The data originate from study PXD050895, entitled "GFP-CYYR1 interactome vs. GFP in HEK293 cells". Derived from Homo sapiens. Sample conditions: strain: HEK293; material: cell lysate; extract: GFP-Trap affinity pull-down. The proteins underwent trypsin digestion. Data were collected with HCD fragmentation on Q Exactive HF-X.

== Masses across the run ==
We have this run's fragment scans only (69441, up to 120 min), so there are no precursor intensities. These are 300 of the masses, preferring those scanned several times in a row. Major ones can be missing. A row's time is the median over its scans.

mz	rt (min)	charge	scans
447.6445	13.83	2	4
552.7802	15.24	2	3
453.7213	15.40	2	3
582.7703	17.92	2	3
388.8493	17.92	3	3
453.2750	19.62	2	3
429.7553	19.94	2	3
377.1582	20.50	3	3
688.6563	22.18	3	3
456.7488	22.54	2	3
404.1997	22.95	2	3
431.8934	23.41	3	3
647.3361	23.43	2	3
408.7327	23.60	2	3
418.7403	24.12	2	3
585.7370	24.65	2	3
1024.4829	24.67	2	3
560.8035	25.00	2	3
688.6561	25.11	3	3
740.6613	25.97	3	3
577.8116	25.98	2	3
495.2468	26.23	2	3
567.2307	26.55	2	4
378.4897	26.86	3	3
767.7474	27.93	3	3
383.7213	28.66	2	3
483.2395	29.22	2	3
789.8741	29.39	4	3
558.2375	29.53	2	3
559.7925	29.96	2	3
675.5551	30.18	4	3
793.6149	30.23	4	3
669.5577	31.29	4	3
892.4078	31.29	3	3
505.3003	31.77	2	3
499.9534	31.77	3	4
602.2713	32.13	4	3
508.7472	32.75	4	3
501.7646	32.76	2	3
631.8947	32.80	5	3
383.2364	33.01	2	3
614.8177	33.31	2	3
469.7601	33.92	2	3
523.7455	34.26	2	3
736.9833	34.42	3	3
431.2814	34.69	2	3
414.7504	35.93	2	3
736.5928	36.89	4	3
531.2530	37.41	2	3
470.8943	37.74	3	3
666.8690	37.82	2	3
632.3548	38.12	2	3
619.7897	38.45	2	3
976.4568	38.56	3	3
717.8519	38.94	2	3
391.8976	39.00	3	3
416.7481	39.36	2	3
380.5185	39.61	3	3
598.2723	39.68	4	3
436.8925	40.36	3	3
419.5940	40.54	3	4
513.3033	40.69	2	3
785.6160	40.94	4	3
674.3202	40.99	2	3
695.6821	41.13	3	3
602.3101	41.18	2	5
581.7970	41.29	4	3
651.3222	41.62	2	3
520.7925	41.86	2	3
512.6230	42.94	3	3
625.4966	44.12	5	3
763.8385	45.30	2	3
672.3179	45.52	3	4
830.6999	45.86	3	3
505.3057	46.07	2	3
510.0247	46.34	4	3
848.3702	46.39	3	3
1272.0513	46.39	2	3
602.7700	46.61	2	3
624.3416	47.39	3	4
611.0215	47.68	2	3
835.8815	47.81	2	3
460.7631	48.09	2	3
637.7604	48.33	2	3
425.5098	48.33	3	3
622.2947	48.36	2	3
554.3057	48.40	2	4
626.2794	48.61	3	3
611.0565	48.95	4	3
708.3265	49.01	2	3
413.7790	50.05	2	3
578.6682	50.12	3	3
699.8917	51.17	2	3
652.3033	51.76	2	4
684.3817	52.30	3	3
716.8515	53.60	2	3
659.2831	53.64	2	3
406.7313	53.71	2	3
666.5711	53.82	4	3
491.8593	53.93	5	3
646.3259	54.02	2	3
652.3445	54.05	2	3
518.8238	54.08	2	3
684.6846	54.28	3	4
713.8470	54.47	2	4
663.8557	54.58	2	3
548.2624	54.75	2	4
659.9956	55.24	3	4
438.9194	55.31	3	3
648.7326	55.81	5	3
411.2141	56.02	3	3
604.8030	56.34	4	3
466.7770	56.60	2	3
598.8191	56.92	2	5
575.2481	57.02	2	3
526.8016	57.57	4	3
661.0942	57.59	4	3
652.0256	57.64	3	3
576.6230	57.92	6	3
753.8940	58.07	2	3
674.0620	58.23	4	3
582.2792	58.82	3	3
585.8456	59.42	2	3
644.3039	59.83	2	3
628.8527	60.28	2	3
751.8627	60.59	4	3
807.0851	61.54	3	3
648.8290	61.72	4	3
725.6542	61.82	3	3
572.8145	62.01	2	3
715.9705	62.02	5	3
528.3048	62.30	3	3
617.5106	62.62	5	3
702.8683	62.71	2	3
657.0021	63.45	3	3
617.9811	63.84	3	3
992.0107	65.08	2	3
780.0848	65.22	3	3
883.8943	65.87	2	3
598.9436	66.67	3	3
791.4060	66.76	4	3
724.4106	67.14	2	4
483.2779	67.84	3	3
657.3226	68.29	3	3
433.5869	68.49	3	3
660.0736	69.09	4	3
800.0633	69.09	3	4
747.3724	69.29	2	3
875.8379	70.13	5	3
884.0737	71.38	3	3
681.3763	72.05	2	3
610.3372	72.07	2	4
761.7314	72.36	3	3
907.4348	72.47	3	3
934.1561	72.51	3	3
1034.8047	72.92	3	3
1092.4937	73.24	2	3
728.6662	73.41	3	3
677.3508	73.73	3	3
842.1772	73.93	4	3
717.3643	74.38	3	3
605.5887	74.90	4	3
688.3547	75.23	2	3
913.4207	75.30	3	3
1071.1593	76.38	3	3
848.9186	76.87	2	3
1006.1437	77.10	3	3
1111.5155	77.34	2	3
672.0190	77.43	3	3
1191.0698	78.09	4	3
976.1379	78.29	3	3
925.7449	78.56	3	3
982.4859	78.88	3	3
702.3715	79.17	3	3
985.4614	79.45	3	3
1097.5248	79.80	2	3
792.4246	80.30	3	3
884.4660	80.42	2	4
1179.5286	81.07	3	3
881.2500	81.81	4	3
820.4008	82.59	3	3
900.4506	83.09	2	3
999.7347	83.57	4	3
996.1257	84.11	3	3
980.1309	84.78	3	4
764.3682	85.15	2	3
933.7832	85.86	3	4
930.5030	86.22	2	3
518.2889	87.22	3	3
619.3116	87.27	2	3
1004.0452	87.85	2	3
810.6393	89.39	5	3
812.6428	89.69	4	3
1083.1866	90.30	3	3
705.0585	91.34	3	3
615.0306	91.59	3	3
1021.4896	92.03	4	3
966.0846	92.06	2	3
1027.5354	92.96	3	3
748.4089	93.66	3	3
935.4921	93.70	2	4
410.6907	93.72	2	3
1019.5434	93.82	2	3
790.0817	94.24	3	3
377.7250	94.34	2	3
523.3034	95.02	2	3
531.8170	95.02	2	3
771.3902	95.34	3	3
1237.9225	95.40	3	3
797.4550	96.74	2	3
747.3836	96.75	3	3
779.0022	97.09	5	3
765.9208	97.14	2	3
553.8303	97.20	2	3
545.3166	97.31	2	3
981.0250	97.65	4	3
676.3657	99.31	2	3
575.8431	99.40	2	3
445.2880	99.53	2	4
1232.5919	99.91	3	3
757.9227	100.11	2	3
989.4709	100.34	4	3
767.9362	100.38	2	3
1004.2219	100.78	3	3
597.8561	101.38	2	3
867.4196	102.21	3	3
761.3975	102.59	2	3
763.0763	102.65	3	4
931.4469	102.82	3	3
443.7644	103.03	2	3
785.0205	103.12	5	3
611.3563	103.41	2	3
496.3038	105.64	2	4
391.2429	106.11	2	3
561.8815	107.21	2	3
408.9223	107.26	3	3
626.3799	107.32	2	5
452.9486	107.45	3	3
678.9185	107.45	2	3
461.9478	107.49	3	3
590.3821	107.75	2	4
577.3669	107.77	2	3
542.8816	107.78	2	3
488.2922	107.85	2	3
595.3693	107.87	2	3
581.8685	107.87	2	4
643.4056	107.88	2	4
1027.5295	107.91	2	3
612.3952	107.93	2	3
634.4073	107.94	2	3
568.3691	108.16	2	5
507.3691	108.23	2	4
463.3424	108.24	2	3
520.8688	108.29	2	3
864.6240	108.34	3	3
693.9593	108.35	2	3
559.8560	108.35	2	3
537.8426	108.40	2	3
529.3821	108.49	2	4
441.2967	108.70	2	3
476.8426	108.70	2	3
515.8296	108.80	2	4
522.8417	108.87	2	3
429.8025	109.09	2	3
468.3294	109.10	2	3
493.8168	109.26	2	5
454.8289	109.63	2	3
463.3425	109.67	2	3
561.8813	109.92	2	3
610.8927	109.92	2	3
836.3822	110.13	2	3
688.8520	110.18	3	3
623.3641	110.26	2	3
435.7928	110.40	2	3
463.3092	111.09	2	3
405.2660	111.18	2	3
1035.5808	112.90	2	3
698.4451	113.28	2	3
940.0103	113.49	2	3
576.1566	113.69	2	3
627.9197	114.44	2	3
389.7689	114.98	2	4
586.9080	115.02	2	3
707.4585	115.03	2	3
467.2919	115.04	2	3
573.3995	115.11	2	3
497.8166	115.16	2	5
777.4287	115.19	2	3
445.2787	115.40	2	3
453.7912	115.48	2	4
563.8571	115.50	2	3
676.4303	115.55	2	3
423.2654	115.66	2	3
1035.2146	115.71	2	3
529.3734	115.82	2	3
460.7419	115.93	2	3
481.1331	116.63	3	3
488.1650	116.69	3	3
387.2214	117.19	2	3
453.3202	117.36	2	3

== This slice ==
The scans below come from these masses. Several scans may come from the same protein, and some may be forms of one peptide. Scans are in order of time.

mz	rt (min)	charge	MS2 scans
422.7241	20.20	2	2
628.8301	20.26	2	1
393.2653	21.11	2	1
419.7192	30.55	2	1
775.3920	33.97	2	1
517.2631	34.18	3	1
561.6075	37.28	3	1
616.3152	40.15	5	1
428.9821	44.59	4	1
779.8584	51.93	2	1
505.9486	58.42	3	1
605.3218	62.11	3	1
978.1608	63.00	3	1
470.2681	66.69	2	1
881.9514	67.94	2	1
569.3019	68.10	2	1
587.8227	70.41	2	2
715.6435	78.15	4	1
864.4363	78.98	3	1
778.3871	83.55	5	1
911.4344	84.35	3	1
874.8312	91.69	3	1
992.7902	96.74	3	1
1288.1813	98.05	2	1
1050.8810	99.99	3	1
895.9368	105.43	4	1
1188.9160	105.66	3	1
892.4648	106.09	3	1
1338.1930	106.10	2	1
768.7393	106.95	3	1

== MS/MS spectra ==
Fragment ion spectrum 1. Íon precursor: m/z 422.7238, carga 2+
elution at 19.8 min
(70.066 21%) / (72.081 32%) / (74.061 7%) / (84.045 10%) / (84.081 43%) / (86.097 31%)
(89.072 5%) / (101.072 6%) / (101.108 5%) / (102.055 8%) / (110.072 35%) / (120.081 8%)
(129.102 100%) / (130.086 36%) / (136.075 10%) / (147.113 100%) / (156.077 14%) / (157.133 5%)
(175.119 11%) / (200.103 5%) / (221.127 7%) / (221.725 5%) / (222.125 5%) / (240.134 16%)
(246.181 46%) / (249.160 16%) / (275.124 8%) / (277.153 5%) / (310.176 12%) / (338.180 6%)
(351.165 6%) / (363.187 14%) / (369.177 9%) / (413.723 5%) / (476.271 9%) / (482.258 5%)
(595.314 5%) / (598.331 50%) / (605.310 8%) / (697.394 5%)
Candidates, best first:
1) (pyro)-QKELSEK [99%]
Matched peaks:
* 129.102 = y1-H2O
* 147.113 = y1
* 84.081 = imm. K-NH3
* 130.086 = y1-NH3
* 86.097 = imm. L/I
* 240.134 = b2
* 363.187 = y3
* 84.045 = a1
* 369.177 = b3
* 476.271 = y4
* 102.055 = imm. E
* 605.310 = y5
* 101.072 = imm. Q
* 351.165 = b3-H2O
* 222.125 = b2-H2O
* 413.723 = precursor-H2O^2+
* 482.258 = b4
* 101.108 = imm. K

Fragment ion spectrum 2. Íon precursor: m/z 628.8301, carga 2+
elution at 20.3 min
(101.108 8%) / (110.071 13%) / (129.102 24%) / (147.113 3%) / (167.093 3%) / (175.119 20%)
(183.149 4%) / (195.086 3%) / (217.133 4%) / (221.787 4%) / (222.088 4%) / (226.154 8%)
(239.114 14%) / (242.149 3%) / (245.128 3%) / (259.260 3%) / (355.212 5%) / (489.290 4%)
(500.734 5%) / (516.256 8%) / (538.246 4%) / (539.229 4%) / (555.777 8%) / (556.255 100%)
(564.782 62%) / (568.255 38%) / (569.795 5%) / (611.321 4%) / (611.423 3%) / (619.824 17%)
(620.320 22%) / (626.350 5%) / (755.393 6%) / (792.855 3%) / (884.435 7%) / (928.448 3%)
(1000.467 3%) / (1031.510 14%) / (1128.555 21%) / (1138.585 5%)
Candidates, best first:
1) KPFEEHWRK [99%]
Matched peaks:
* 564.782 = y8^2+
* 129.102 = y1-H2O
* 620.320 = precursor-NH3^2+
* 1128.555 = y8
* 619.824 = precursor-H2O^2+
* 1031.510 = y7
* 110.071 = imm. H
* 226.154 = b2
* 101.108 = a1
* 555.777 = b8^2+
* 516.256 = y7^2+
* 884.435 = y6
* 755.393 = y5
* 626.350 = y4
* 355.212 = b3-H2O
* 217.133 = int(PF-CO)
* 489.290 = y3
* 245.128 = int(PF)
* 147.113 = y1

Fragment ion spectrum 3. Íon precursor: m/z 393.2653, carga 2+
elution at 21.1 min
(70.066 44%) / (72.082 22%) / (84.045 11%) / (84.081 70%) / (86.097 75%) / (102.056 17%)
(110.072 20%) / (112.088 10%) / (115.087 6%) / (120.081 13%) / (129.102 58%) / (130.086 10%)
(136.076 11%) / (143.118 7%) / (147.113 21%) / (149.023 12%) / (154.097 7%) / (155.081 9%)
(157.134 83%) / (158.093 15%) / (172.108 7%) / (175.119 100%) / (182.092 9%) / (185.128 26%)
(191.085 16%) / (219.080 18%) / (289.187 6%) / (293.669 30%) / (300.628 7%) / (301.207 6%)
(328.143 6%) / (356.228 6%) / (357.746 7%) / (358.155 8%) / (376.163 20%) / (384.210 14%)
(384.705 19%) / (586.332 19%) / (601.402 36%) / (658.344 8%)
Candidates, best first:
1) AIALKAAK [95%]
Matched peaks:
* 157.134 = a2
* 86.097 = imm. L/I
* 84.081 = imm. K-NH3
* 129.102 = y1-H2O
* 601.402 = y6
* 185.128 = b2
* 147.113 = y1
* 130.086 = y1-NH3
* 357.746 = y7^2+
* 289.187 = y3
* 301.207 = y6^2+

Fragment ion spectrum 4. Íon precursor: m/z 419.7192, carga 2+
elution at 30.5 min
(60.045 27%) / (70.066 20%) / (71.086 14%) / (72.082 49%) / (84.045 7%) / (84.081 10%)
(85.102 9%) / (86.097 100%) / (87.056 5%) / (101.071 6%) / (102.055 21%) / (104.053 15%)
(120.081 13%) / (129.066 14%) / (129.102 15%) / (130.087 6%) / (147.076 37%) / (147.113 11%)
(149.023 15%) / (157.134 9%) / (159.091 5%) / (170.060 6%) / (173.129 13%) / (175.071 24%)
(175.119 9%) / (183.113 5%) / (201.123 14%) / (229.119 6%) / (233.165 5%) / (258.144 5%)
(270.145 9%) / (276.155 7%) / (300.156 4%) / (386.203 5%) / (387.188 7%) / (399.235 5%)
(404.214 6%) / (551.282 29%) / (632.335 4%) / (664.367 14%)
Candidates, best first:
1) SSLFQEK [99%]
Matched peaks:
* 86.097 = imm. L/I
* 147.076 = a2
* 551.282 = y4
* 60.045 = a1
* 175.071 = b2
* 102.055 = imm. E
* 129.102 = y1-H2O
* 201.123 = int(SL)
* 664.367 = y5
* 120.081 = imm. F
* 173.129 = int(SL-CO)
* 147.113 = y1
* 84.081 = imm. K-NH3
* 270.145 = b3-H2O
* 387.188 = y3-NH3
* 276.155 = y2
* 84.045 = imm. E-H2O
* 101.071 = imm. Q
* 404.214 = y3
* 130.087 = y1-NH3
* 386.203 = y3-H2O
* 258.144 = y2-H2O
* 183.113 = int(SL-H2O)

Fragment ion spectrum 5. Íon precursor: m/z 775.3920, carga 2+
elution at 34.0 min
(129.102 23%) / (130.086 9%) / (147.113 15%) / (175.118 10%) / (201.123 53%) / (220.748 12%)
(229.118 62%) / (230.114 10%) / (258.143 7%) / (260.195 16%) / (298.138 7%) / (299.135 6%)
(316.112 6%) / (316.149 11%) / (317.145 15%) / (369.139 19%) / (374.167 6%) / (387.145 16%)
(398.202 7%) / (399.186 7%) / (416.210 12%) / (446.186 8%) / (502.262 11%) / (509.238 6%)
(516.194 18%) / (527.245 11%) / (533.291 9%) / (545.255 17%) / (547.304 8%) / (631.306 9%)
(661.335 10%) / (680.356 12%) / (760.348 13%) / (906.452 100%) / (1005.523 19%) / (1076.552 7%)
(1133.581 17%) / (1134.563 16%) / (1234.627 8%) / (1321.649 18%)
Candidates, best first:
1) VESTGAVPEFKEEK [99%]
Matched peaks:
* 906.452 = y7
* 229.118 = b2
* 201.123 = a2
* 129.102 = y1-H2O
* 1005.523 = y8
* 1321.649 = y12
* 1133.581 = y10
* 545.255 = b6
* 317.145 = int(STGA)
* 147.113 = y1
* 760.348 = int(PEFKEE)
* 680.356 = y5
* 316.149 = b3
* 502.262 = int(PEFK)
* 527.245 = b6-H2O
* 230.114 = int(TGA)
* 661.335 = y12^2+
* 533.291 = y4
* 130.086 = y1-NH3
* 631.306 = int(PEFKE)
* 1234.627 = y11
* 298.138 = b3-H2O
* 399.186 = b4-H2O
* 258.143 = y2-H2O
* 1076.552 = y9
* 374.167 = int(PEF)

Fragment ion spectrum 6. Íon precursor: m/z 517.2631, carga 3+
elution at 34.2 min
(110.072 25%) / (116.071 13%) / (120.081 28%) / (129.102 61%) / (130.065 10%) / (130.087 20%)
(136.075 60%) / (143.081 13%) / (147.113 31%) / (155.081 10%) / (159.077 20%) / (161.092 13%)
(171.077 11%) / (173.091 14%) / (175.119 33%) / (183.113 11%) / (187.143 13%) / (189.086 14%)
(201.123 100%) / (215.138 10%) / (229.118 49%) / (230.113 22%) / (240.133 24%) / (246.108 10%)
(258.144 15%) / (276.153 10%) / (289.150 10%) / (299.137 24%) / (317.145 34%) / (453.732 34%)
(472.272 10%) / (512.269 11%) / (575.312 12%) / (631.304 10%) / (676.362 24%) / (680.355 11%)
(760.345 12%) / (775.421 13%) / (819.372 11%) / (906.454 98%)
The same neutral mass as scan 5, at another charge and at about the same time. The peaks in common include that scan's b2, y1, y5 and y7.
Candidates, best first:
1) VESTGAVPEFKEEK [90%]
Matched peaks:
* 201.123 = a2
* 906.454 = y7
* 129.102 = y1-H2O
* 229.118 = b2
* 317.145 = int(STGA)
* 453.732 = y7^2+
* 147.113 = y1
* 120.081 = imm. F
* 230.113 = int(TGA)
* 159.077 = int(TG)
* 130.087 = y1-NH3
* 258.144 = y2-H2O
* 189.086 = int(ST)
* 161.092 = int(ST-CO)
* 760.345 = int(PEFKEE)
* 680.355 = y5
* 171.077 = int(ST-H2O)
* 246.108 = int(STG)
* 631.304 = int(PEFKE)
* 276.153 = y2

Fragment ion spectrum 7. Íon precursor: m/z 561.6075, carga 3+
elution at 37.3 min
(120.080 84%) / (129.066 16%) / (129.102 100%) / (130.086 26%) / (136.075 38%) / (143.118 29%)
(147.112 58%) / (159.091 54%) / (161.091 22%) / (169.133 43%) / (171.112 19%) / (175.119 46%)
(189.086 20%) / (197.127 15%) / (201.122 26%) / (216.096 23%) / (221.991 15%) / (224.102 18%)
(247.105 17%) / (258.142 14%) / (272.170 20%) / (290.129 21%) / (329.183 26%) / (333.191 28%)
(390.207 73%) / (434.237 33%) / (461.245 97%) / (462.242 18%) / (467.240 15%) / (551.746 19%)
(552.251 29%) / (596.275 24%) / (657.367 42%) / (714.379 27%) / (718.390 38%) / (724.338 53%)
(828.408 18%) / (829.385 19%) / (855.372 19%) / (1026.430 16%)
Candidates, best first:
1) RFYEQMNGPVAGASR [99%]
Matched peaks:
* 461.245 = y5
* 120.080 = imm. F
* 390.207 = y4
* 724.338 = b5
* 175.119 = y1
* 169.133 = int(PV-CO)
* 657.367 = y7
* 136.075 = imm. Y
* 143.118 = int(VA-CO)
* 333.191 = y3
* 714.379 = y8
* 329.183 = y7^2+
* 596.275 = b4
* 216.096 = int(GAS)
* 290.129 = b4-NH3^2+
* 855.372 = b6
* 171.112 = int(VA)
* 1026.430 = b8
* 129.066 = int(AG)
* 197.127 = int(PV)
* 467.240 = b3

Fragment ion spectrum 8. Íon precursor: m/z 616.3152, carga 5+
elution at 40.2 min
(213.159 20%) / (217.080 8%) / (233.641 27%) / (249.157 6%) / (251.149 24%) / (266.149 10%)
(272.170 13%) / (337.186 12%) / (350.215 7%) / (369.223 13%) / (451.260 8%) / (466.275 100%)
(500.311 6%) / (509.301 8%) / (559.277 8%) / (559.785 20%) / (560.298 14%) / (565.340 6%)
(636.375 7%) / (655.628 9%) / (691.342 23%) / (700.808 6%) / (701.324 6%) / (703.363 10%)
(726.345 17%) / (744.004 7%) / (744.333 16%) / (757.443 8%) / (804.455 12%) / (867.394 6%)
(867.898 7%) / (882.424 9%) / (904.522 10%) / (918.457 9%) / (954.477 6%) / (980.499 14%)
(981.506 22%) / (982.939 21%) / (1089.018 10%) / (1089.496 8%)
Candidates, best first:
1) LVCQGSEGALGHGVGPHQHSGPAPPAAVPPPR [60%]
Matched peaks:
* 466.275 = y4
* 233.641 = y4^2+
* 213.159 = b2
* 726.345 = b23^3+
* 369.223 = y3
* 272.170 = y2
* 337.186 = int(APPA)
* 266.149 = int(PAP)
* 1089.018 = b23^2+
* 451.260 = y9^2+
* 217.080 = int(SE)
* 636.375 = y6
* 565.340 = y5

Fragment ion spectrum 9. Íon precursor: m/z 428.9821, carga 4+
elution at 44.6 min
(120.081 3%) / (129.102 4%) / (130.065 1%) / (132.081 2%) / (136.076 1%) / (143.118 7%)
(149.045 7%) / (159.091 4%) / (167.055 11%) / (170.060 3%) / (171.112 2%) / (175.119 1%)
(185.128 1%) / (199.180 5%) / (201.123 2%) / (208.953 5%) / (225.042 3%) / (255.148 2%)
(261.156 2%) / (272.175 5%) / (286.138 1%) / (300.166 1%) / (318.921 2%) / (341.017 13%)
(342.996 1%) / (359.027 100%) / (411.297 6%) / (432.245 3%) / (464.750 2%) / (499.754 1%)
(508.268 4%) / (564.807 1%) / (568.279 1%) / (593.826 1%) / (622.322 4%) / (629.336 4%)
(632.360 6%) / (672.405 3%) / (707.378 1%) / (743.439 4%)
Candidates, best first:
1) WIGLDLSNGKPRDNK [90%]
Matched peaks:
* 272.175 = a2
* 159.091 = imm. W
* 508.268 = y9^2+
* 129.102 = y1-H2O
* 629.336 = y5
* 622.322 = y11^2+
* 261.156 = y2
* 464.750 = y8^2+
* 499.754 = y9-NH3^2+
* 564.807 = y10^2+
* 707.378 = y13^2+
* 300.166 = b2

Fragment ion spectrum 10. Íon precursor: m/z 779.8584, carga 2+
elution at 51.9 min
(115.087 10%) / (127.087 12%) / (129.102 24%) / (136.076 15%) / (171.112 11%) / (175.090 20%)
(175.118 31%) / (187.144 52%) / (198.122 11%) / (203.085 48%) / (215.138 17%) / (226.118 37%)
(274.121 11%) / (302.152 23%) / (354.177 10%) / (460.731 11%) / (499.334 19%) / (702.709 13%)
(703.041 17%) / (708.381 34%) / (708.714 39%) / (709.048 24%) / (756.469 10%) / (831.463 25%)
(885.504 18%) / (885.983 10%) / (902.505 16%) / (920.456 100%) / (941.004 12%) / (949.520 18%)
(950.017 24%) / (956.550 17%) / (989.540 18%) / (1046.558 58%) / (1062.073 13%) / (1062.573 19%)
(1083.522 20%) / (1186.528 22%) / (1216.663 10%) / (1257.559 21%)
Candidates, best first:
1) AMVACYPGNGTGYVR [90%]
Matched peaks:
* 920.456 = y9
* 203.085 = b2
* 175.118 = y1
* 302.152 = b3
* 1186.528 = y11
* 1257.559 = y12
* 1083.522 = y10
* 175.090 = a2
* 136.076 = imm. Y
* 460.731 = y9^2+
* 274.121 = int(VAC)

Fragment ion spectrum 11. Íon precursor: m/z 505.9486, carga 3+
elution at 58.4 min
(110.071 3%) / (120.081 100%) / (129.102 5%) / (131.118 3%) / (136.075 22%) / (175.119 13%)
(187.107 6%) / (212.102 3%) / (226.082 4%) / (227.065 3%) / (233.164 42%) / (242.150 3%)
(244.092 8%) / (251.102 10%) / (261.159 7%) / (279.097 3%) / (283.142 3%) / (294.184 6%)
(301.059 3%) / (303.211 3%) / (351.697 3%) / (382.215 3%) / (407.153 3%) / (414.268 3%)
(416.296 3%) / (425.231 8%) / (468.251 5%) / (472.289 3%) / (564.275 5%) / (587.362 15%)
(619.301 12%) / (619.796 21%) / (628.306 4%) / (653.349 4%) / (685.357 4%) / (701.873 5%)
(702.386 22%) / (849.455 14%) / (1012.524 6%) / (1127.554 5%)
Candidates, best first:
1) LPNYFVRPDLGPK [90%]
Matched peaks:
* 120.081 = imm. F
* 136.075 = imm. Y
* 129.102 = y1-H2O
* 701.873 = y12^2+
* 468.251 = y12^3+
* 653.349 = y11^2+
* 685.357 = b12^2+
* 414.268 = y4
Probably co-isolated: FLQDYFDGNLKR [z=3] - y1 175.119, b2 261.159, y2 303.211, y3 416.296, y5 587.362, y6 702.386, y7 849.455, y8 1012.524, y9 1127.554

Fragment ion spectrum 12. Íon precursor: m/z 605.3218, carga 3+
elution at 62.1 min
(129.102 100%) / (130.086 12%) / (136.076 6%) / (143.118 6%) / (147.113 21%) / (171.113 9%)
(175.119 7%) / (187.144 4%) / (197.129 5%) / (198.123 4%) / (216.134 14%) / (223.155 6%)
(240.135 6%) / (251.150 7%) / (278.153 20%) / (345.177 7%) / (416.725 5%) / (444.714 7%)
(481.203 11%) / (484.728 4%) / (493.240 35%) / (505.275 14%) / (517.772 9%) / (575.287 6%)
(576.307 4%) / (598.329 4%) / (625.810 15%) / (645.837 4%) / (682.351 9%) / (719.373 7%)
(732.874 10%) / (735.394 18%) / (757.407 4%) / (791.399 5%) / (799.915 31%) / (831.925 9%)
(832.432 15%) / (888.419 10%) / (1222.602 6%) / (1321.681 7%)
Candidates, best first:
1) SKEGLTERFELFVMK [90%]
Matched peaks:
* 129.102 = y1-H2O
* 799.915 = y13^2+
* 147.113 = y1
* 278.153 = y2
* 735.394 = y12^2+
* 216.134 = b2
* 130.086 = y1-NH3
* 345.177 = b3
* 719.373 = b12^2+
* 791.399 = y13-NH3^2+
* 198.123 = b2-H2O
* 576.307 = y14^3+
* 645.837 = b11^2+

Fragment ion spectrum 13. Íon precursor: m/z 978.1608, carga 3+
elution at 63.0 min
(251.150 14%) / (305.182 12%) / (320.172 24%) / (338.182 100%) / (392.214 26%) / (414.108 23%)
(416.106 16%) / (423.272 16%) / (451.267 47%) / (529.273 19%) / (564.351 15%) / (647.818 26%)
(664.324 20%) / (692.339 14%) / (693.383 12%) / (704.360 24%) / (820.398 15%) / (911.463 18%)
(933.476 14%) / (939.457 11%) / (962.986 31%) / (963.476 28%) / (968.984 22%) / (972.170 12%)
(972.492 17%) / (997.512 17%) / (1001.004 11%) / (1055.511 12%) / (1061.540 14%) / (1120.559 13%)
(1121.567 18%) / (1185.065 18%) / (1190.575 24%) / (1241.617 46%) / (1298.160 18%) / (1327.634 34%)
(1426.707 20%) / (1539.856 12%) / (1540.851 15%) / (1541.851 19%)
Candidates, best first:
1) LSHILEMDHFALVVHEQIQYHSTGK [99%]
Matched peaks:
* 338.182 = b3
* 451.267 = b4
* 1241.617 = y21^2+
* 1327.634 = y11
* 647.818 = b11^2+
* 392.214 = y4
* 320.172 = b3-H2O
* 704.360 = b12^2+
* 1190.575 = y10
* 664.324 = y11^2+
* 1426.707 = y12
* 529.273 = y5
* 1185.065 = y20^2+
* 911.463 = a8
* 1298.160 = y22^2+
* 997.512 = y17^2+
* 972.492 = precursor-NH3^3+
* 423.272 = a4
* 564.351 = b5
* 820.398 = y7
* 1061.540 = y9
* 933.476 = y8
* 251.150 = int(HI)
* 692.339 = y6
* 1120.559 = y19^2+
* 305.182 = y3
* 972.170 = precursor-H2O^3+
* 693.383 = b6
* 939.457 = b8

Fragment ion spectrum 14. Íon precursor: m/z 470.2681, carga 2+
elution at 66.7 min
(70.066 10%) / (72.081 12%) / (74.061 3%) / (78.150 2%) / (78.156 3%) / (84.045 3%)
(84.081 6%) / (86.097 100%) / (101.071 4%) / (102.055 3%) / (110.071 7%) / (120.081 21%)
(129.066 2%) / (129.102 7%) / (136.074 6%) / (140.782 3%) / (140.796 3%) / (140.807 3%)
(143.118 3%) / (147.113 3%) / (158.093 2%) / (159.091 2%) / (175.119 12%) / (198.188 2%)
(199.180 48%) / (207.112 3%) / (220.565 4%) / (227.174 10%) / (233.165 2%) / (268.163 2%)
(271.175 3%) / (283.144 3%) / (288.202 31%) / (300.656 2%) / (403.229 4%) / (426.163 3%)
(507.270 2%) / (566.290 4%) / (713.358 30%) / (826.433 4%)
Candidates, best first:
1) LIFYDLR [95%]
Matched peaks:
* 86.097 = imm. L/I
* 199.180 = a2
* 288.202 = y2
* 713.358 = y5
* 120.081 = imm. F
* 175.119 = y1
* 227.174 = b2
* 136.074 = imm. Y
* 566.290 = y4
* 826.433 = y6
* 403.229 = y3
* 271.175 = y2-NH3
* 426.163 = int(FYD)
* 158.093 = y1-NH3

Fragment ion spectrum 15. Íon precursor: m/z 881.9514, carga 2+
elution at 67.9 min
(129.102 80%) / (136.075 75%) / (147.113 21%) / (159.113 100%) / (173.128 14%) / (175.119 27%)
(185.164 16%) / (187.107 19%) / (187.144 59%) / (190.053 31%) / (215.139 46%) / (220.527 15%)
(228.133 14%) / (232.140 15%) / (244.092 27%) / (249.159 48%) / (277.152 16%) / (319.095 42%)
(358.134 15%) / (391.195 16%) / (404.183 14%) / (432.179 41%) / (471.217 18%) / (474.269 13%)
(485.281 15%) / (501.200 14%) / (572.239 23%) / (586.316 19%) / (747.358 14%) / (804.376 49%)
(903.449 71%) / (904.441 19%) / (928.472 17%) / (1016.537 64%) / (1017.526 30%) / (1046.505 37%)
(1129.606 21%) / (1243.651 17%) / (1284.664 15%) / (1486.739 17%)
Candidates, best first:
1) YINENLIVNTDELGR [99%]
Matched peaks:
* 136.075 = imm. Y
* 903.449 = y8
* 1016.537 = y9
* 804.376 = y7
* 249.159 = a2
* 175.119 = y1
* 1129.606 = y10
* 471.217 = int(INEN)
* 1486.739 = y13
* 1243.651 = y11
* 277.152 = b2
* 391.195 = b3
* 232.140 = y2
* 358.134 = int(NEN)
* 747.358 = b6
* 474.269 = y4

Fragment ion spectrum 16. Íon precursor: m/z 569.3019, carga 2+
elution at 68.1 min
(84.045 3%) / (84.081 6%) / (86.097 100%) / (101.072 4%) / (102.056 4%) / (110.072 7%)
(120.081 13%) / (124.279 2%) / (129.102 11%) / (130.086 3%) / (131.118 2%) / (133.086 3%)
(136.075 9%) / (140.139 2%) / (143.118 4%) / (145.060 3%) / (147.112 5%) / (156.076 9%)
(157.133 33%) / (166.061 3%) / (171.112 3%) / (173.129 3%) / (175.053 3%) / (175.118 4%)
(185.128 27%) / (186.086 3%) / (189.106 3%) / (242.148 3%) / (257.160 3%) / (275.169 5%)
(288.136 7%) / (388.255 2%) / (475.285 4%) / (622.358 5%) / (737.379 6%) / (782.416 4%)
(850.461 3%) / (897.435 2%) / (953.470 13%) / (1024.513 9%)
Candidates, best first:
1) IACLDFSLQK [99%]
Matched peaks:
* 86.097 = imm. L/I
* 157.133 = a2
* 185.128 = b2
* 120.081 = imm. F
* 953.470 = y8
* 129.102 = y1-H2O
* 1024.513 = y9
* 288.136 = b3
* 84.081 = imm. K-NH3
* 737.379 = y6
* 147.112 = y1
* 622.358 = y5
* 275.169 = y2
* 475.285 = y4
* 101.072 = imm. Q
* 84.045 = imm. Q-NH3
* 242.148 = int(LQ)
* 130.086 = y1-NH3
* 257.160 = y2-H2O
* 850.461 = y7
* 175.053 = int(AC)
* 388.255 = y3

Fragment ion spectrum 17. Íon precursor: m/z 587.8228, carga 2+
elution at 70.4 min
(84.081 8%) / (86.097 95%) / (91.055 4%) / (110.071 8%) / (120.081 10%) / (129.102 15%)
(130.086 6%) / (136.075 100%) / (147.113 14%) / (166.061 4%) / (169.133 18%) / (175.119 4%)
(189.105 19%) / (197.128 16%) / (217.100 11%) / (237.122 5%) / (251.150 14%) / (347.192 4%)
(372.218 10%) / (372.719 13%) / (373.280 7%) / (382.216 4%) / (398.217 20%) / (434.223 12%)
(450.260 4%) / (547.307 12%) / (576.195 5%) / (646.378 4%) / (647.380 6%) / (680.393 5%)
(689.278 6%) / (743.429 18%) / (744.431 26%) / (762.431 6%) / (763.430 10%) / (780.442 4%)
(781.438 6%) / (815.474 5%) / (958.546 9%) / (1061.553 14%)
Candidates, best first:
1) ICDDELILIK [99%]
Matched peaks:
* 86.097 = imm. L/I
* 189.105 = a2
* 129.102 = y1-H2O
* 1061.553 = y9
* 147.113 = y1
* 217.100 = b2
* 958.546 = y8
* 84.081 = imm. K-NH3
* 373.280 = y3
* 689.278 = b6
* 130.086 = y1-NH3
* 576.195 = b5
Probably co-isolated: IHFPLATYAPVISAEK [z=3] - b2 251.150, y3 347.192, b3 398.217, y4 434.223, y5 547.307, y6 646.378, y7 743.429, b7 780.442

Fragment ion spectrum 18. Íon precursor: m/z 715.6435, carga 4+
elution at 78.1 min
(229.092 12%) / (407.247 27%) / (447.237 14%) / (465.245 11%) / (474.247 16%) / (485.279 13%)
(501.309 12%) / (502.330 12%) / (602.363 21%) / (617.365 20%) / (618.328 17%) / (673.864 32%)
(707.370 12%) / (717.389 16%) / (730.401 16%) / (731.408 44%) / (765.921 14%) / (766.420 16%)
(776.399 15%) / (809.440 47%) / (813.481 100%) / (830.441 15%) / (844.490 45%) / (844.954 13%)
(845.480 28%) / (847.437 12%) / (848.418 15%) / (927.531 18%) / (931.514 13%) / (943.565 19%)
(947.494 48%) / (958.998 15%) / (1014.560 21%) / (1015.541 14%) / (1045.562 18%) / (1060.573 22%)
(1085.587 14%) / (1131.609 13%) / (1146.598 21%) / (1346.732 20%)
Candidates, best first:
1) KFGGIDILVNNASAISLTNTLDTPTKR [99%]
Matched peaks:
* 809.440 = y15^2+
* 844.490 = b8
* 731.408 = b7
* 673.864 = y12^2+
* 1146.598 = y10
* 602.363 = y5
* 1346.732 = y12
* 943.565 = b9
* 1045.562 = y9
* 618.328 = b6
* 730.401 = y13^2+
* 717.389 = y6
* 766.420 = y14^2+ iso1
* 958.998 = y18^2+
* 1015.541 = b20^2+
* 765.921 = y14^2+
* 485.279 = b5-H2O
* 844.954 = y16^2+
* 931.514 = y8
* 229.092 = int(NN)
* 501.309 = y4

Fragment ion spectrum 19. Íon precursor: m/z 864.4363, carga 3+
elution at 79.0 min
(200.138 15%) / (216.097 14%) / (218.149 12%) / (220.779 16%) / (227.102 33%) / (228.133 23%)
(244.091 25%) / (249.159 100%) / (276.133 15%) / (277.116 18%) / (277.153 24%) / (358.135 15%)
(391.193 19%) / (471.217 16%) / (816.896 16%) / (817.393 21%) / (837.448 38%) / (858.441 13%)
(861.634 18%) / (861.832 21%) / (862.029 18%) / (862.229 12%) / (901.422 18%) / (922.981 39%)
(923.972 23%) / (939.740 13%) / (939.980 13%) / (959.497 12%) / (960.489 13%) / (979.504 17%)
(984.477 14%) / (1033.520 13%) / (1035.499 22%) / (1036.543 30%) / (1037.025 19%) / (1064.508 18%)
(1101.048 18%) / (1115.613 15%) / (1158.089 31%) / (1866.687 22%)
Candidates, best first:
1) YINENLIVNTDELGRDCLINAAK [90%]
Matched peaks:
* 249.159 = a2
* 922.981 = y17^2+
* 1158.089 = y21^2+
* 1036.543 = y19^2+
* 277.153 = b2
* 817.393 = y15^2+ iso1
* 391.193 = b3
* 1101.048 = y20^2+
* 979.504 = y18^2+
* 471.217 = int(INEN)
* 816.896 = y15^2+
* 358.135 = int(NEN)
* 200.138 = y2-H2O
* 858.441 = precursor-H2O^3+
* 218.149 = y2
* 959.497 = b8

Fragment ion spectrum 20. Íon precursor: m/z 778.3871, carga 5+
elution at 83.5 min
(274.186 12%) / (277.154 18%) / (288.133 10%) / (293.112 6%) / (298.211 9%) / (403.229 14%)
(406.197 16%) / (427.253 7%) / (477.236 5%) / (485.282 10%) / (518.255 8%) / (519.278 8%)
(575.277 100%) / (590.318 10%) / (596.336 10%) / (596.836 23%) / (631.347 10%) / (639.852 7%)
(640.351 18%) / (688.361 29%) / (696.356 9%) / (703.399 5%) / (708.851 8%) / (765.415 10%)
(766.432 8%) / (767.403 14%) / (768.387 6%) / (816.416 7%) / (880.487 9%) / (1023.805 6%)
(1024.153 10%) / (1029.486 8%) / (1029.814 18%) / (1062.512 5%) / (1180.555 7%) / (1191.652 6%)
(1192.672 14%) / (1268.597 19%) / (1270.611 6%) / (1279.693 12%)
Candidates, best first:
1) LALEYIVPCM(ox)NKHGICVVDD(-h2o)FLGKETGQQIGDEVR [15%]
2) LALEYIVPCM(ox)NKHGICVVD(-h2o)DFLGKETGQQIGDEVR [15%]
Matched peaks under the best match:
* 575.277 = y5
* 688.361 = y6
* 1029.814 = y28^3+ iso1
* 277.154 = int(YI)
* 406.197 = int(LEY)
* 403.229 = y3
* 274.186 = y2
* 590.318 = b5
* 298.211 = b3
* 696.356 = b12^2+
* 1029.486 = y28^3+
* 518.255 = y4
* 519.278 = int(LEYI)
* 708.851 = y13^2+
* 816.416 = y7
* 427.253 = b4
* 293.112 = int(EY)
* 768.387 = y21^3+
* 1062.512 = y29^3+
* 703.399 = b6
* 477.236 = int(ALEY)

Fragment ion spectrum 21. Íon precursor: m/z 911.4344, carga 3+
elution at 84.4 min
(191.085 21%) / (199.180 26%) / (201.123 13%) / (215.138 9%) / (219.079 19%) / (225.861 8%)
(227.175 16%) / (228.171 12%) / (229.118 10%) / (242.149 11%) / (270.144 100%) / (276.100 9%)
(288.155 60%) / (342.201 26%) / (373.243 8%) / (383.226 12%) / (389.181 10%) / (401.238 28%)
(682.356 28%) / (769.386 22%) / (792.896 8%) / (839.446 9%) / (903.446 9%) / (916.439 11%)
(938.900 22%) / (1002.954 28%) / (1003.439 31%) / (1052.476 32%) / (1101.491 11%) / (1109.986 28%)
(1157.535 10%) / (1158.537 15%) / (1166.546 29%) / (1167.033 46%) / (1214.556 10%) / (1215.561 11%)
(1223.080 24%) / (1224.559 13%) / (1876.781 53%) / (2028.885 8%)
Candidates, best first:
1) SSILLDVKPWDDET(-h2o)DM(ox)AQLEACVR [5%]
2) SSILLDVKPWD(-h2o)DETDM(ox)AQLEACVR [5%]
3) SSILLDVKPWDD(-h2o)ETDM(ox)AQLEACVR [5%]
4) SSILLDVKPWDDETD(-h2o)M(ox)AQLEACVR [5%]
Matched peaks under the best match:
* 270.144 = b3-H2O
* 288.155 = b3
* 1876.781 = y16
* 1052.476 = y18^2+
* 1166.546 = y20^2+
* 1002.954 = y17^2+
* 1109.986 = y19^2+
* 401.238 = b4
* 199.180 = int(IL-CO)
* 342.201 = int(LLD)
* 1223.080 = y21^2+
* 938.900 = y16^2+
* 191.085 = int(M(ox)A-CO)
* 219.079 = int(M(ox)A)
* 227.175 = int(IL)
* 201.123 = int(SI)
* 228.171 = int(VK)
* 383.226 = b4-H2O
* 1101.491 = y19-NH3^2+
* 242.149 = int(QL)
* 1157.535 = y20-H2O^2+
* 229.118 = int(LD)
* 1214.556 = y21-NH3^2+
* 373.243 = a4

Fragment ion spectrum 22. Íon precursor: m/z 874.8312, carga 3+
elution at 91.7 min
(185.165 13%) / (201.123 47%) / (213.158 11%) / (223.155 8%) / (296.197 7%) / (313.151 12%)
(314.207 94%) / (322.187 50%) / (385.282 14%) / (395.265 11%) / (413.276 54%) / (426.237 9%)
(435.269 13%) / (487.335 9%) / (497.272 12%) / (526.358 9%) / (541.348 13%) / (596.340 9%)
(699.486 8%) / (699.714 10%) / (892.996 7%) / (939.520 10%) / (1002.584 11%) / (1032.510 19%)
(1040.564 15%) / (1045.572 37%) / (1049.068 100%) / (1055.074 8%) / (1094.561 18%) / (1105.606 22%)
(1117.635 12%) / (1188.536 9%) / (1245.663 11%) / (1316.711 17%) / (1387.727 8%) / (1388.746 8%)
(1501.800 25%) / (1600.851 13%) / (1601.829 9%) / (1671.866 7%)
Candidates, best first:
1) SLLVIPNTLAVNAAQDSTDLVAKLR [99%]
Matched peaks:
* 1049.068 = y20^2+
* 314.207 = b3
* 413.276 = b4
* 201.123 = b2
* 1501.800 = y14
* 1105.606 = y21^2+
* 1316.711 = y12
* 1040.564 = y20-NH3^2+
* 385.282 = a4
* 1600.851 = y15
* 185.165 = int(LV-CO)
* 497.272 = int(PNTLA)
* 313.151 = int(PNT)
* 1117.635 = y10
* 213.158 = int(LV)
* 395.265 = b4-H2O
* 1002.584 = y9
* 1245.663 = y11
* 596.340 = int(PNTLAV)
* 487.335 = y4
* 426.237 = int(IPNT)
* 526.358 = b5
* 699.486 = y6
* 892.996 = y17^2+
* 296.197 = b3-H2O

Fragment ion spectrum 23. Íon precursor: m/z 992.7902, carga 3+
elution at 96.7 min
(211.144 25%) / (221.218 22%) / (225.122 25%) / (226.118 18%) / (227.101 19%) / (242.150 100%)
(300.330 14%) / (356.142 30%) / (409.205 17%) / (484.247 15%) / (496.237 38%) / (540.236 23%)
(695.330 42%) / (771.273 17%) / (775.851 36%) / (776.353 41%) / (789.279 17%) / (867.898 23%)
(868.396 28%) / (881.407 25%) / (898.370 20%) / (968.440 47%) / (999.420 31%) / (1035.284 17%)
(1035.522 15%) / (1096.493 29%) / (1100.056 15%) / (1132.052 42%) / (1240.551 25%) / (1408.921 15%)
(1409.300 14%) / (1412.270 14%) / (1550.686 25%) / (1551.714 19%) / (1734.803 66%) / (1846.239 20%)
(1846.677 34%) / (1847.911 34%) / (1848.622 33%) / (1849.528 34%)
Candidates, best first:
1) LQPLPSCEVCATPSPEEVQSWAQSFDK [90%]
Matched peaks:
* 242.150 = b2
* 1734.803 = y15
* 968.440 = y8
* 695.330 = y6
* 776.353 = y13^2+ iso1
* 496.237 = y4
* 775.851 = y13^2+
* 356.142 = int(PEE)
* 1096.493 = y9
* 868.396 = y15^2+ iso1
* 225.122 = b2-NH3
* 1550.686 = y13
* 211.144 = int(PL)
* 881.407 = y7
* 867.898 = y15^2+
* 540.236 = y9-NH3^2+
* 227.101 = int(PE)
* 226.118 = int(QP)
* 409.205 = y3

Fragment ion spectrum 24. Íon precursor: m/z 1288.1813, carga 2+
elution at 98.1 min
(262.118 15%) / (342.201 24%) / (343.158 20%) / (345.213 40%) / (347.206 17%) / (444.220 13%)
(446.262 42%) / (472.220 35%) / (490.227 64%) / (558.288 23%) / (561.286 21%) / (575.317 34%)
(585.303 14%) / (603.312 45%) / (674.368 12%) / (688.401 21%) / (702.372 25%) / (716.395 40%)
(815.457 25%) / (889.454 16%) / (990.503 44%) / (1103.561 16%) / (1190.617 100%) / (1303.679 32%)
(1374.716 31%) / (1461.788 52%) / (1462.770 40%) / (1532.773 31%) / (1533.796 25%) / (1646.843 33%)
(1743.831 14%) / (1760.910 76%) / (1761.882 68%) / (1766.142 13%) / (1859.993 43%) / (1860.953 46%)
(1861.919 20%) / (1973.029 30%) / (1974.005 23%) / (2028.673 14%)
Candidates, best first:
1) FGGIDILVNNASAISLTNTLDTPTK [99%]
Matched peaks:
* 1190.617 = y11
* 1760.910 = y17
* 490.227 = b5
* 1461.788 = y14
* 603.312 = b6
* 990.503 = y9
* 1859.993 = y18
* 446.262 = y4
* 345.213 = y3
* 716.395 = b7
* 472.220 = b5-H2O
* 575.317 = a6
* 1646.843 = y16
* 1973.029 = y19
* 815.457 = b8
* 342.201 = int(IDI)
* 688.401 = a7
* 561.286 = y5
* 343.158 = int(GGID)
* 889.454 = y8
* 262.118 = b3
* 585.303 = b6-H2O
* 674.368 = y6

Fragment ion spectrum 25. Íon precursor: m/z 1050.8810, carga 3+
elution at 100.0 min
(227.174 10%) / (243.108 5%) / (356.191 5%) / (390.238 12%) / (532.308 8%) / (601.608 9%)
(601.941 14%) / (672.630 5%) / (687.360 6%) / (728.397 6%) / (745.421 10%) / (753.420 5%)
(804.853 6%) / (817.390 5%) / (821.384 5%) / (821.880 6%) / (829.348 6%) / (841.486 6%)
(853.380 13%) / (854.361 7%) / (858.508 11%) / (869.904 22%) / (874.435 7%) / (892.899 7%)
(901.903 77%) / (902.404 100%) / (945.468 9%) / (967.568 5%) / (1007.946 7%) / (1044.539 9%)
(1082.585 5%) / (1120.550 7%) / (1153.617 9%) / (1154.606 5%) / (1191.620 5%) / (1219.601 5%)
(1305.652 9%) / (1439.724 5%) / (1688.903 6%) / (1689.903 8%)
Candidates, best first:
1) SSQRQMVFGVVTAIDLLNFVAAQERDQK [90%]
Matched peaks:
* 1305.652 = y11
* 945.468 = y8
* 1044.539 = y9
* 874.435 = y7
* 1120.550 = b10
* 687.360 = b13-H2O^2+
* 1191.620 = y10
* 817.390 = b7

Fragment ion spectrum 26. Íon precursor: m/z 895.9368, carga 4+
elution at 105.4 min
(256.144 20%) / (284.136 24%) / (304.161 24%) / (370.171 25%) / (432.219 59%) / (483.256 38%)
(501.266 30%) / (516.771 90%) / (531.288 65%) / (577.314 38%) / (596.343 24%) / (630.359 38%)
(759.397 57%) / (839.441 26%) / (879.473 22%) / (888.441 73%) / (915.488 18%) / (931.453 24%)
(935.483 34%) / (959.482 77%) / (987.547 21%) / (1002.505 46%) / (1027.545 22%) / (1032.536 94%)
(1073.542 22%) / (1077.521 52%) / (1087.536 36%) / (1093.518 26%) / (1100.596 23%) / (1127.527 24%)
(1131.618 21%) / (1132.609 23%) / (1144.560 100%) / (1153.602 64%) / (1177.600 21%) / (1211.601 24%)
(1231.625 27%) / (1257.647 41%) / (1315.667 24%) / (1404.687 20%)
Candidates, best first:
1) ASGATILSTLANLEGEETFEAAM(ox)LGQAEEVVQER [90%]
Matched peaks:
* 1144.560 = y10
* 959.482 = y8
* 888.441 = y7
* 531.288 = y4
* 432.219 = y3
* 759.397 = y6
* 1257.647 = y11
* 630.359 = y5
* 483.256 = b6-H2O
* 1087.536 = y9
* 501.266 = b6
* 370.171 = b5-H2O
* 596.343 = b7-H2O
* 304.161 = y2
* 1127.527 = y10-NH3
* 1100.596 = b12
* 1404.687 = y12

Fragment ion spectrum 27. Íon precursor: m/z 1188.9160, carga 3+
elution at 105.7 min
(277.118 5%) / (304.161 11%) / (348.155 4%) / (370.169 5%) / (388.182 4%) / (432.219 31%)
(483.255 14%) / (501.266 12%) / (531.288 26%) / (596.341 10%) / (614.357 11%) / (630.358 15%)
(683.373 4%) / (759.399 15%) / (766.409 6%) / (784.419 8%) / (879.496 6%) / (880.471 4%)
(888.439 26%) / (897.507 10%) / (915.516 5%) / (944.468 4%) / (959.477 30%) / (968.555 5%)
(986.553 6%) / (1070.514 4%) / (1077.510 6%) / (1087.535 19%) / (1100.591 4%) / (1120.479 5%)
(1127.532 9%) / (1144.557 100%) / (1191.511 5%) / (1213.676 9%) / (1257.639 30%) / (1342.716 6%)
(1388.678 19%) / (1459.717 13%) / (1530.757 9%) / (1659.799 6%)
Relative to scan 26, the neutral mass is about 15.99 Da lighter. Recurring here: scan 26's y4, y5, y6, y7, y8, y9, y10 and y11. Moved by the same mass: that scan's y12 to 1388.678.
Candidates, best first:
1) ASGATILSTLANLEGEETFEAAMLGQAEEVVQER [99%]
Matched peaks:
* 1144.557 = y10
* 432.219 = y3
* 1257.639 = y11
* 959.477 = y8
* 888.439 = y7
* 531.288 = y4
* 1087.535 = y9
* 1388.678 = y12
* 630.358 = y5
* 759.399 = y6
* 483.255 = b6-H2O
* 1459.717 = y13
* 501.266 = b6
* 304.161 = y2
* 897.507 = b10-H2O
* 596.341 = b7-H2O
* 1213.676 = b13
* 1530.757 = y14
* 1127.532 = y10-NH3
* 784.419 = b9-H2O
* 1659.799 = y15
* 986.553 = b11
* 1342.716 = b14
* 370.169 = b5-H2O
* 915.516 = b10
* 277.118 = int(FE)
* 1070.514 = y9-NH3
* 348.155 = int(FEA)
* 683.373 = b8-H2O
* 1100.591 = b12
* 388.182 = b5

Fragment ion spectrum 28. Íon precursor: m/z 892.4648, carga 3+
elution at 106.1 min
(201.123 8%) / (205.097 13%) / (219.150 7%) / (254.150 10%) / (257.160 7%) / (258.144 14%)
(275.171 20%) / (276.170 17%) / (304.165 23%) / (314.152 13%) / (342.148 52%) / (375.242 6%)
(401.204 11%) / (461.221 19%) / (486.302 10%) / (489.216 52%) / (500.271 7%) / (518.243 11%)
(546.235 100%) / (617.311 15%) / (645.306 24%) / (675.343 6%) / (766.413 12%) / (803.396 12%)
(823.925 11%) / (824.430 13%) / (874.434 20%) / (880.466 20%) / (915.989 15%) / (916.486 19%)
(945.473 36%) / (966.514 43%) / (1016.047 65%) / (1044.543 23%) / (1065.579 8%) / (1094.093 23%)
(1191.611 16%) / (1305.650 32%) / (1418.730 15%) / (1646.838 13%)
Relative to scan 25, the neutral mass is about 475.25 Da lighter. Shared peaks include scan 25's y7, y8, y9, y10 and y11. Shifted by that mass: scan 25's b7 to 342.148 (b3 here), b10 to 645.306 (b6 here).
Candidates, best first:
1) (pyro)-QMVFGVVTAIDLLNFVAAQERDQK [99%]
Matched peaks:
* 546.235 = b5
* 1016.047 = y18^2+
* 342.148 = b3
* 489.216 = b4
* 966.514 = y17^2+
* 945.473 = y8
* 1305.650 = y11
* 645.306 = b6
* 1094.093 = y20^2+
* 1044.543 = y9
* 304.165 = int(VFG)
* 275.171 = y2
* 880.466 = y15^2+
* 874.434 = y7
* 461.221 = a4
* 916.486 = y16^2+ iso1
* 1191.611 = y10
* 915.989 = y16^2+
* 1418.730 = y12
* 617.311 = a6
* 258.144 = y2-NH3
* 205.097 = int(FG)
* 314.152 = a3
* 824.430 = y14^2+ iso1
* 1646.838 = y14
* 803.396 = y6
* 766.413 = y13^2+
* 518.243 = a5
* 401.204 = int(TAID)
* 823.925 = y14^2+
* 1065.579 = y19^2+
* 201.123 = int(VT)
* 257.160 = y2-H2O
* 675.343 = y5

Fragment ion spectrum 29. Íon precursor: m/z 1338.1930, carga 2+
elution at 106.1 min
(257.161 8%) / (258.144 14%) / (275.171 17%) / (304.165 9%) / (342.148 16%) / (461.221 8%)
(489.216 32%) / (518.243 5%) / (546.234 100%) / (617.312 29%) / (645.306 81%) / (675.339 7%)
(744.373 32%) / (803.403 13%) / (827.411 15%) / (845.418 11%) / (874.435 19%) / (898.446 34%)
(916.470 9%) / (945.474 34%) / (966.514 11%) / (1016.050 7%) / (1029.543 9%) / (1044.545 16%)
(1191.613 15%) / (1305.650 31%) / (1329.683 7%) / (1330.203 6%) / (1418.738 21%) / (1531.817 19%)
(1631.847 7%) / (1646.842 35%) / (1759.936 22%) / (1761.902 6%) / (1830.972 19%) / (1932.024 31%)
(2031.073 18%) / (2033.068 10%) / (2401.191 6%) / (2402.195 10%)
Same neutral mass as scan 28, at another charge and at about the same time. Shared peaks include that scan's y8, y9, y10, y11, y12, y14, y17^2+ and y18^2+.
Candidates, best first:
1) (pyro)-QMVFGVVTAIDLLNFVAAQERDQK [99%]
Matched peaks:
* 546.234 = b5
* 645.306 = b6
* 1646.842 = y14
* 898.446 = b9-H2O
* 945.474 = y8
* 744.373 = b7
* 489.216 = b4
* 1932.024 = y17
* 1305.650 = y11
* 617.312 = a6
* 1759.936 = y15
* 1418.738 = y12
* 874.435 = y7
* 1830.972 = y16
* 1531.817 = y13
* 2031.073 = y18
* 275.171 = y2
* 342.148 = b3
* 1044.545 = y9
* 827.411 = b8-H2O
* 1191.613 = y10
* 258.144 = y2-NH3
* 803.403 = y6
* 845.418 = b8
* 966.514 = y17^2+
* 2402.195 = b22 iso1
* 916.470 = b9
* 304.165 = int(VFG)
* 1029.543 = b10
* 257.161 = y2-H2O
* 461.221 = a4
* 1016.050 = y18^2+
* 675.339 = y5
* 1631.847 = b15
* 1329.683 = precursor-NH3^2+
* 2401.191 = b22
* 518.243 = a5

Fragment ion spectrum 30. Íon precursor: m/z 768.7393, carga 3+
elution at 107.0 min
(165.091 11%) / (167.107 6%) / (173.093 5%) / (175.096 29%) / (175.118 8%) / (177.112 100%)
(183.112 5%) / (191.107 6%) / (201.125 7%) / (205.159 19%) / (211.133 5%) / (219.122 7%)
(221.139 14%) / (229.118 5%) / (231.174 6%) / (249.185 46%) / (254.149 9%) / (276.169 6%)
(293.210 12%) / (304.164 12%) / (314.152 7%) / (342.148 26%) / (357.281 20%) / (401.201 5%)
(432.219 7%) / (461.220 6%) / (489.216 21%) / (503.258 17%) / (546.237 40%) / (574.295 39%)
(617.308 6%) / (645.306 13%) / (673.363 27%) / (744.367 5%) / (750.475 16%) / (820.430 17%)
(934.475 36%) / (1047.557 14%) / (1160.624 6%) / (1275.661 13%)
Relative to scan 29, this peptide measures about 371.18 Da lighter. Shared peaks include scan 29's b3, b4, b5, b6 and b7. Shifted by that mass: that scan's y5 to 304.164 (y2 here), y6 to 432.219 (y3 here), y7 to 503.258 (y4 here), y8 to 574.295 (y5 here), y9 to 673.363 (y6 here).
Candidates, best first:
1) (pyro)-QMVFGVVTAIDLLNFVAAQER [99%]
Matched peaks:
* 546.237 = b5
* 574.295 = y5
* 934.475 = y8
* 673.363 = y6
* 342.148 = b3
* 489.216 = b4
* 503.258 = y4
* 820.430 = y7
* 1047.557 = y9
* 645.306 = b6
* 1275.661 = y11
* 304.164 = y2
* 175.118 = y1
* 314.152 = a3
* 201.125 = int(VT)
* 432.219 = y3
* 461.220 = a4
* 617.308 = a6
* 401.201 = int(TAID)
* 229.118 = int(ID)
* 183.112 = int(VT-H2O)
* 173.093 = int(TA)
* 744.367 = b7

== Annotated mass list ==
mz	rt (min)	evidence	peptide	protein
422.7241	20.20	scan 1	(pyro)-QKELSEK	KARS1 (or a close relative)
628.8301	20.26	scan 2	KPFEEHWRK	SDHA
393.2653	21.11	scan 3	AIALKAAK	HSDL2
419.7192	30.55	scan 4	SSLFQEK	EGLN1
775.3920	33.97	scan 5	VESTGAVPEFKEEK	HSDL2
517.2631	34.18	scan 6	VESTGAVPEFKEEK	HSDL2
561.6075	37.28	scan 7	RFYEQMNGPVAGASR	EEF1D
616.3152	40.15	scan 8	LVCQGSEGALGHGVGPHQHSGPAPPAAVPPPR (uncertain)	EGLN1, if the peptide is right
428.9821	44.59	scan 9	WIGLDLSNGKPRDNK	TCP1
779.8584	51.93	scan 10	AMVACYPGNGTGYVR	EGLN1 (or a close relative)
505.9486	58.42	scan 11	LPNYFVRPDLGPK	KDM3A
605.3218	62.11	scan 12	SKEGLTERFELFVMK	KARS1
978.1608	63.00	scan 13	LSHILEMDHFALVVHEQIQYHSTGK	CBS
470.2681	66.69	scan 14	LIFYDLR	KARS1 (or a close relative)
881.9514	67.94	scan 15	YINENLIVNTDELGR	TCP1
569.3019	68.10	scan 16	IACLDFSLQK	TCP1
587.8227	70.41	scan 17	ICDDELILIK	TCP1
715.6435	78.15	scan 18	KFGGIDILVNNASAISLTNTLDTPTKR	HSDL2
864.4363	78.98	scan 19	YINENLIVNTDELGRDCLINAAK	TCP1
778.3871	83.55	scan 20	LALEYIVPCM(ox)NKHGICVVDD(-h2o)FLGKETGQQIGDEVR (only a guess)	EGLN1, if the peptide is right
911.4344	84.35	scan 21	SSILLDVKPWDDET(-h2o)DM(ox)AQLEACVR (only a guess)	EEF1D, if the peptide is right
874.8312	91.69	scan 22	SLLVIPNTLAVNAAQDSTDLVAKLR	TCP1
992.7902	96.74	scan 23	LQPLPSCEVCATPSPEEVQSWAQSFDK	RGS19
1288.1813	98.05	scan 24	FGGIDILVNNASAISLTNTLDTPTK	HSDL2
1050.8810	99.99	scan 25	SSQRQMVFGVVTAIDLLNFVAAQERDQK	CBS
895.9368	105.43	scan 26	ASGATILSTLANLEGEETFEAAM(ox)LGQAEEVVQER	TCP1
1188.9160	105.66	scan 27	ASGATILSTLANLEGEETFEAAMLGQAEEVVQER	TCP1
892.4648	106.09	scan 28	(pyro)-QMVFGVVTAIDLLNFVAAQERDQK	CBS
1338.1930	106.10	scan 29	(pyro)-QMVFGVVTAIDLLNFVAAQERDQK	CBS
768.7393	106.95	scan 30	(pyro)-QMVFGVVTAIDLLNFVAAQER	CBS

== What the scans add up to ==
- Scans 1, 12 and 14: 3 peptides of Lysine--tRNA ligase (KARS1, Q15046). These scans cover residues 40-46, 142-148 and 478-492 of its 597 residues. 2 of the peptides could also come from a close relative.
- Scans 3, 5, 6, 18 and 24: 4 peptides of Hydroxysteroid dehydrogenase-like protein 2 (HSDL2, Q6YN16). These scans cover residues 25-32, 91-117 and 285-298 of its 418 residues.
- Scans 4 and 10: 2 peptides of Egl nine homolog 1 (EGLN1, Q9GZT9). These scans cover residues 153-159 and 298-312 of its 426 residues. 1 of the peptides could also come from a close relative. Scans 8 and 20 may belong here too.
- Scans 9, 15, 16, 17, 19, 22, 26 and 27: 7 peptides of T-complex protein 1 subunit alpha (TCP1, P17987). These scans cover residues 131-153, 234-243, 322-365, 444-468 and 485-499 of its 556 residues.
- Scans 13, 25, 28, 29 and 30: 4 peptides of Cystathionine beta-synthase (CBS, P35520). These scans cover residues 499-551 of its 551 residues.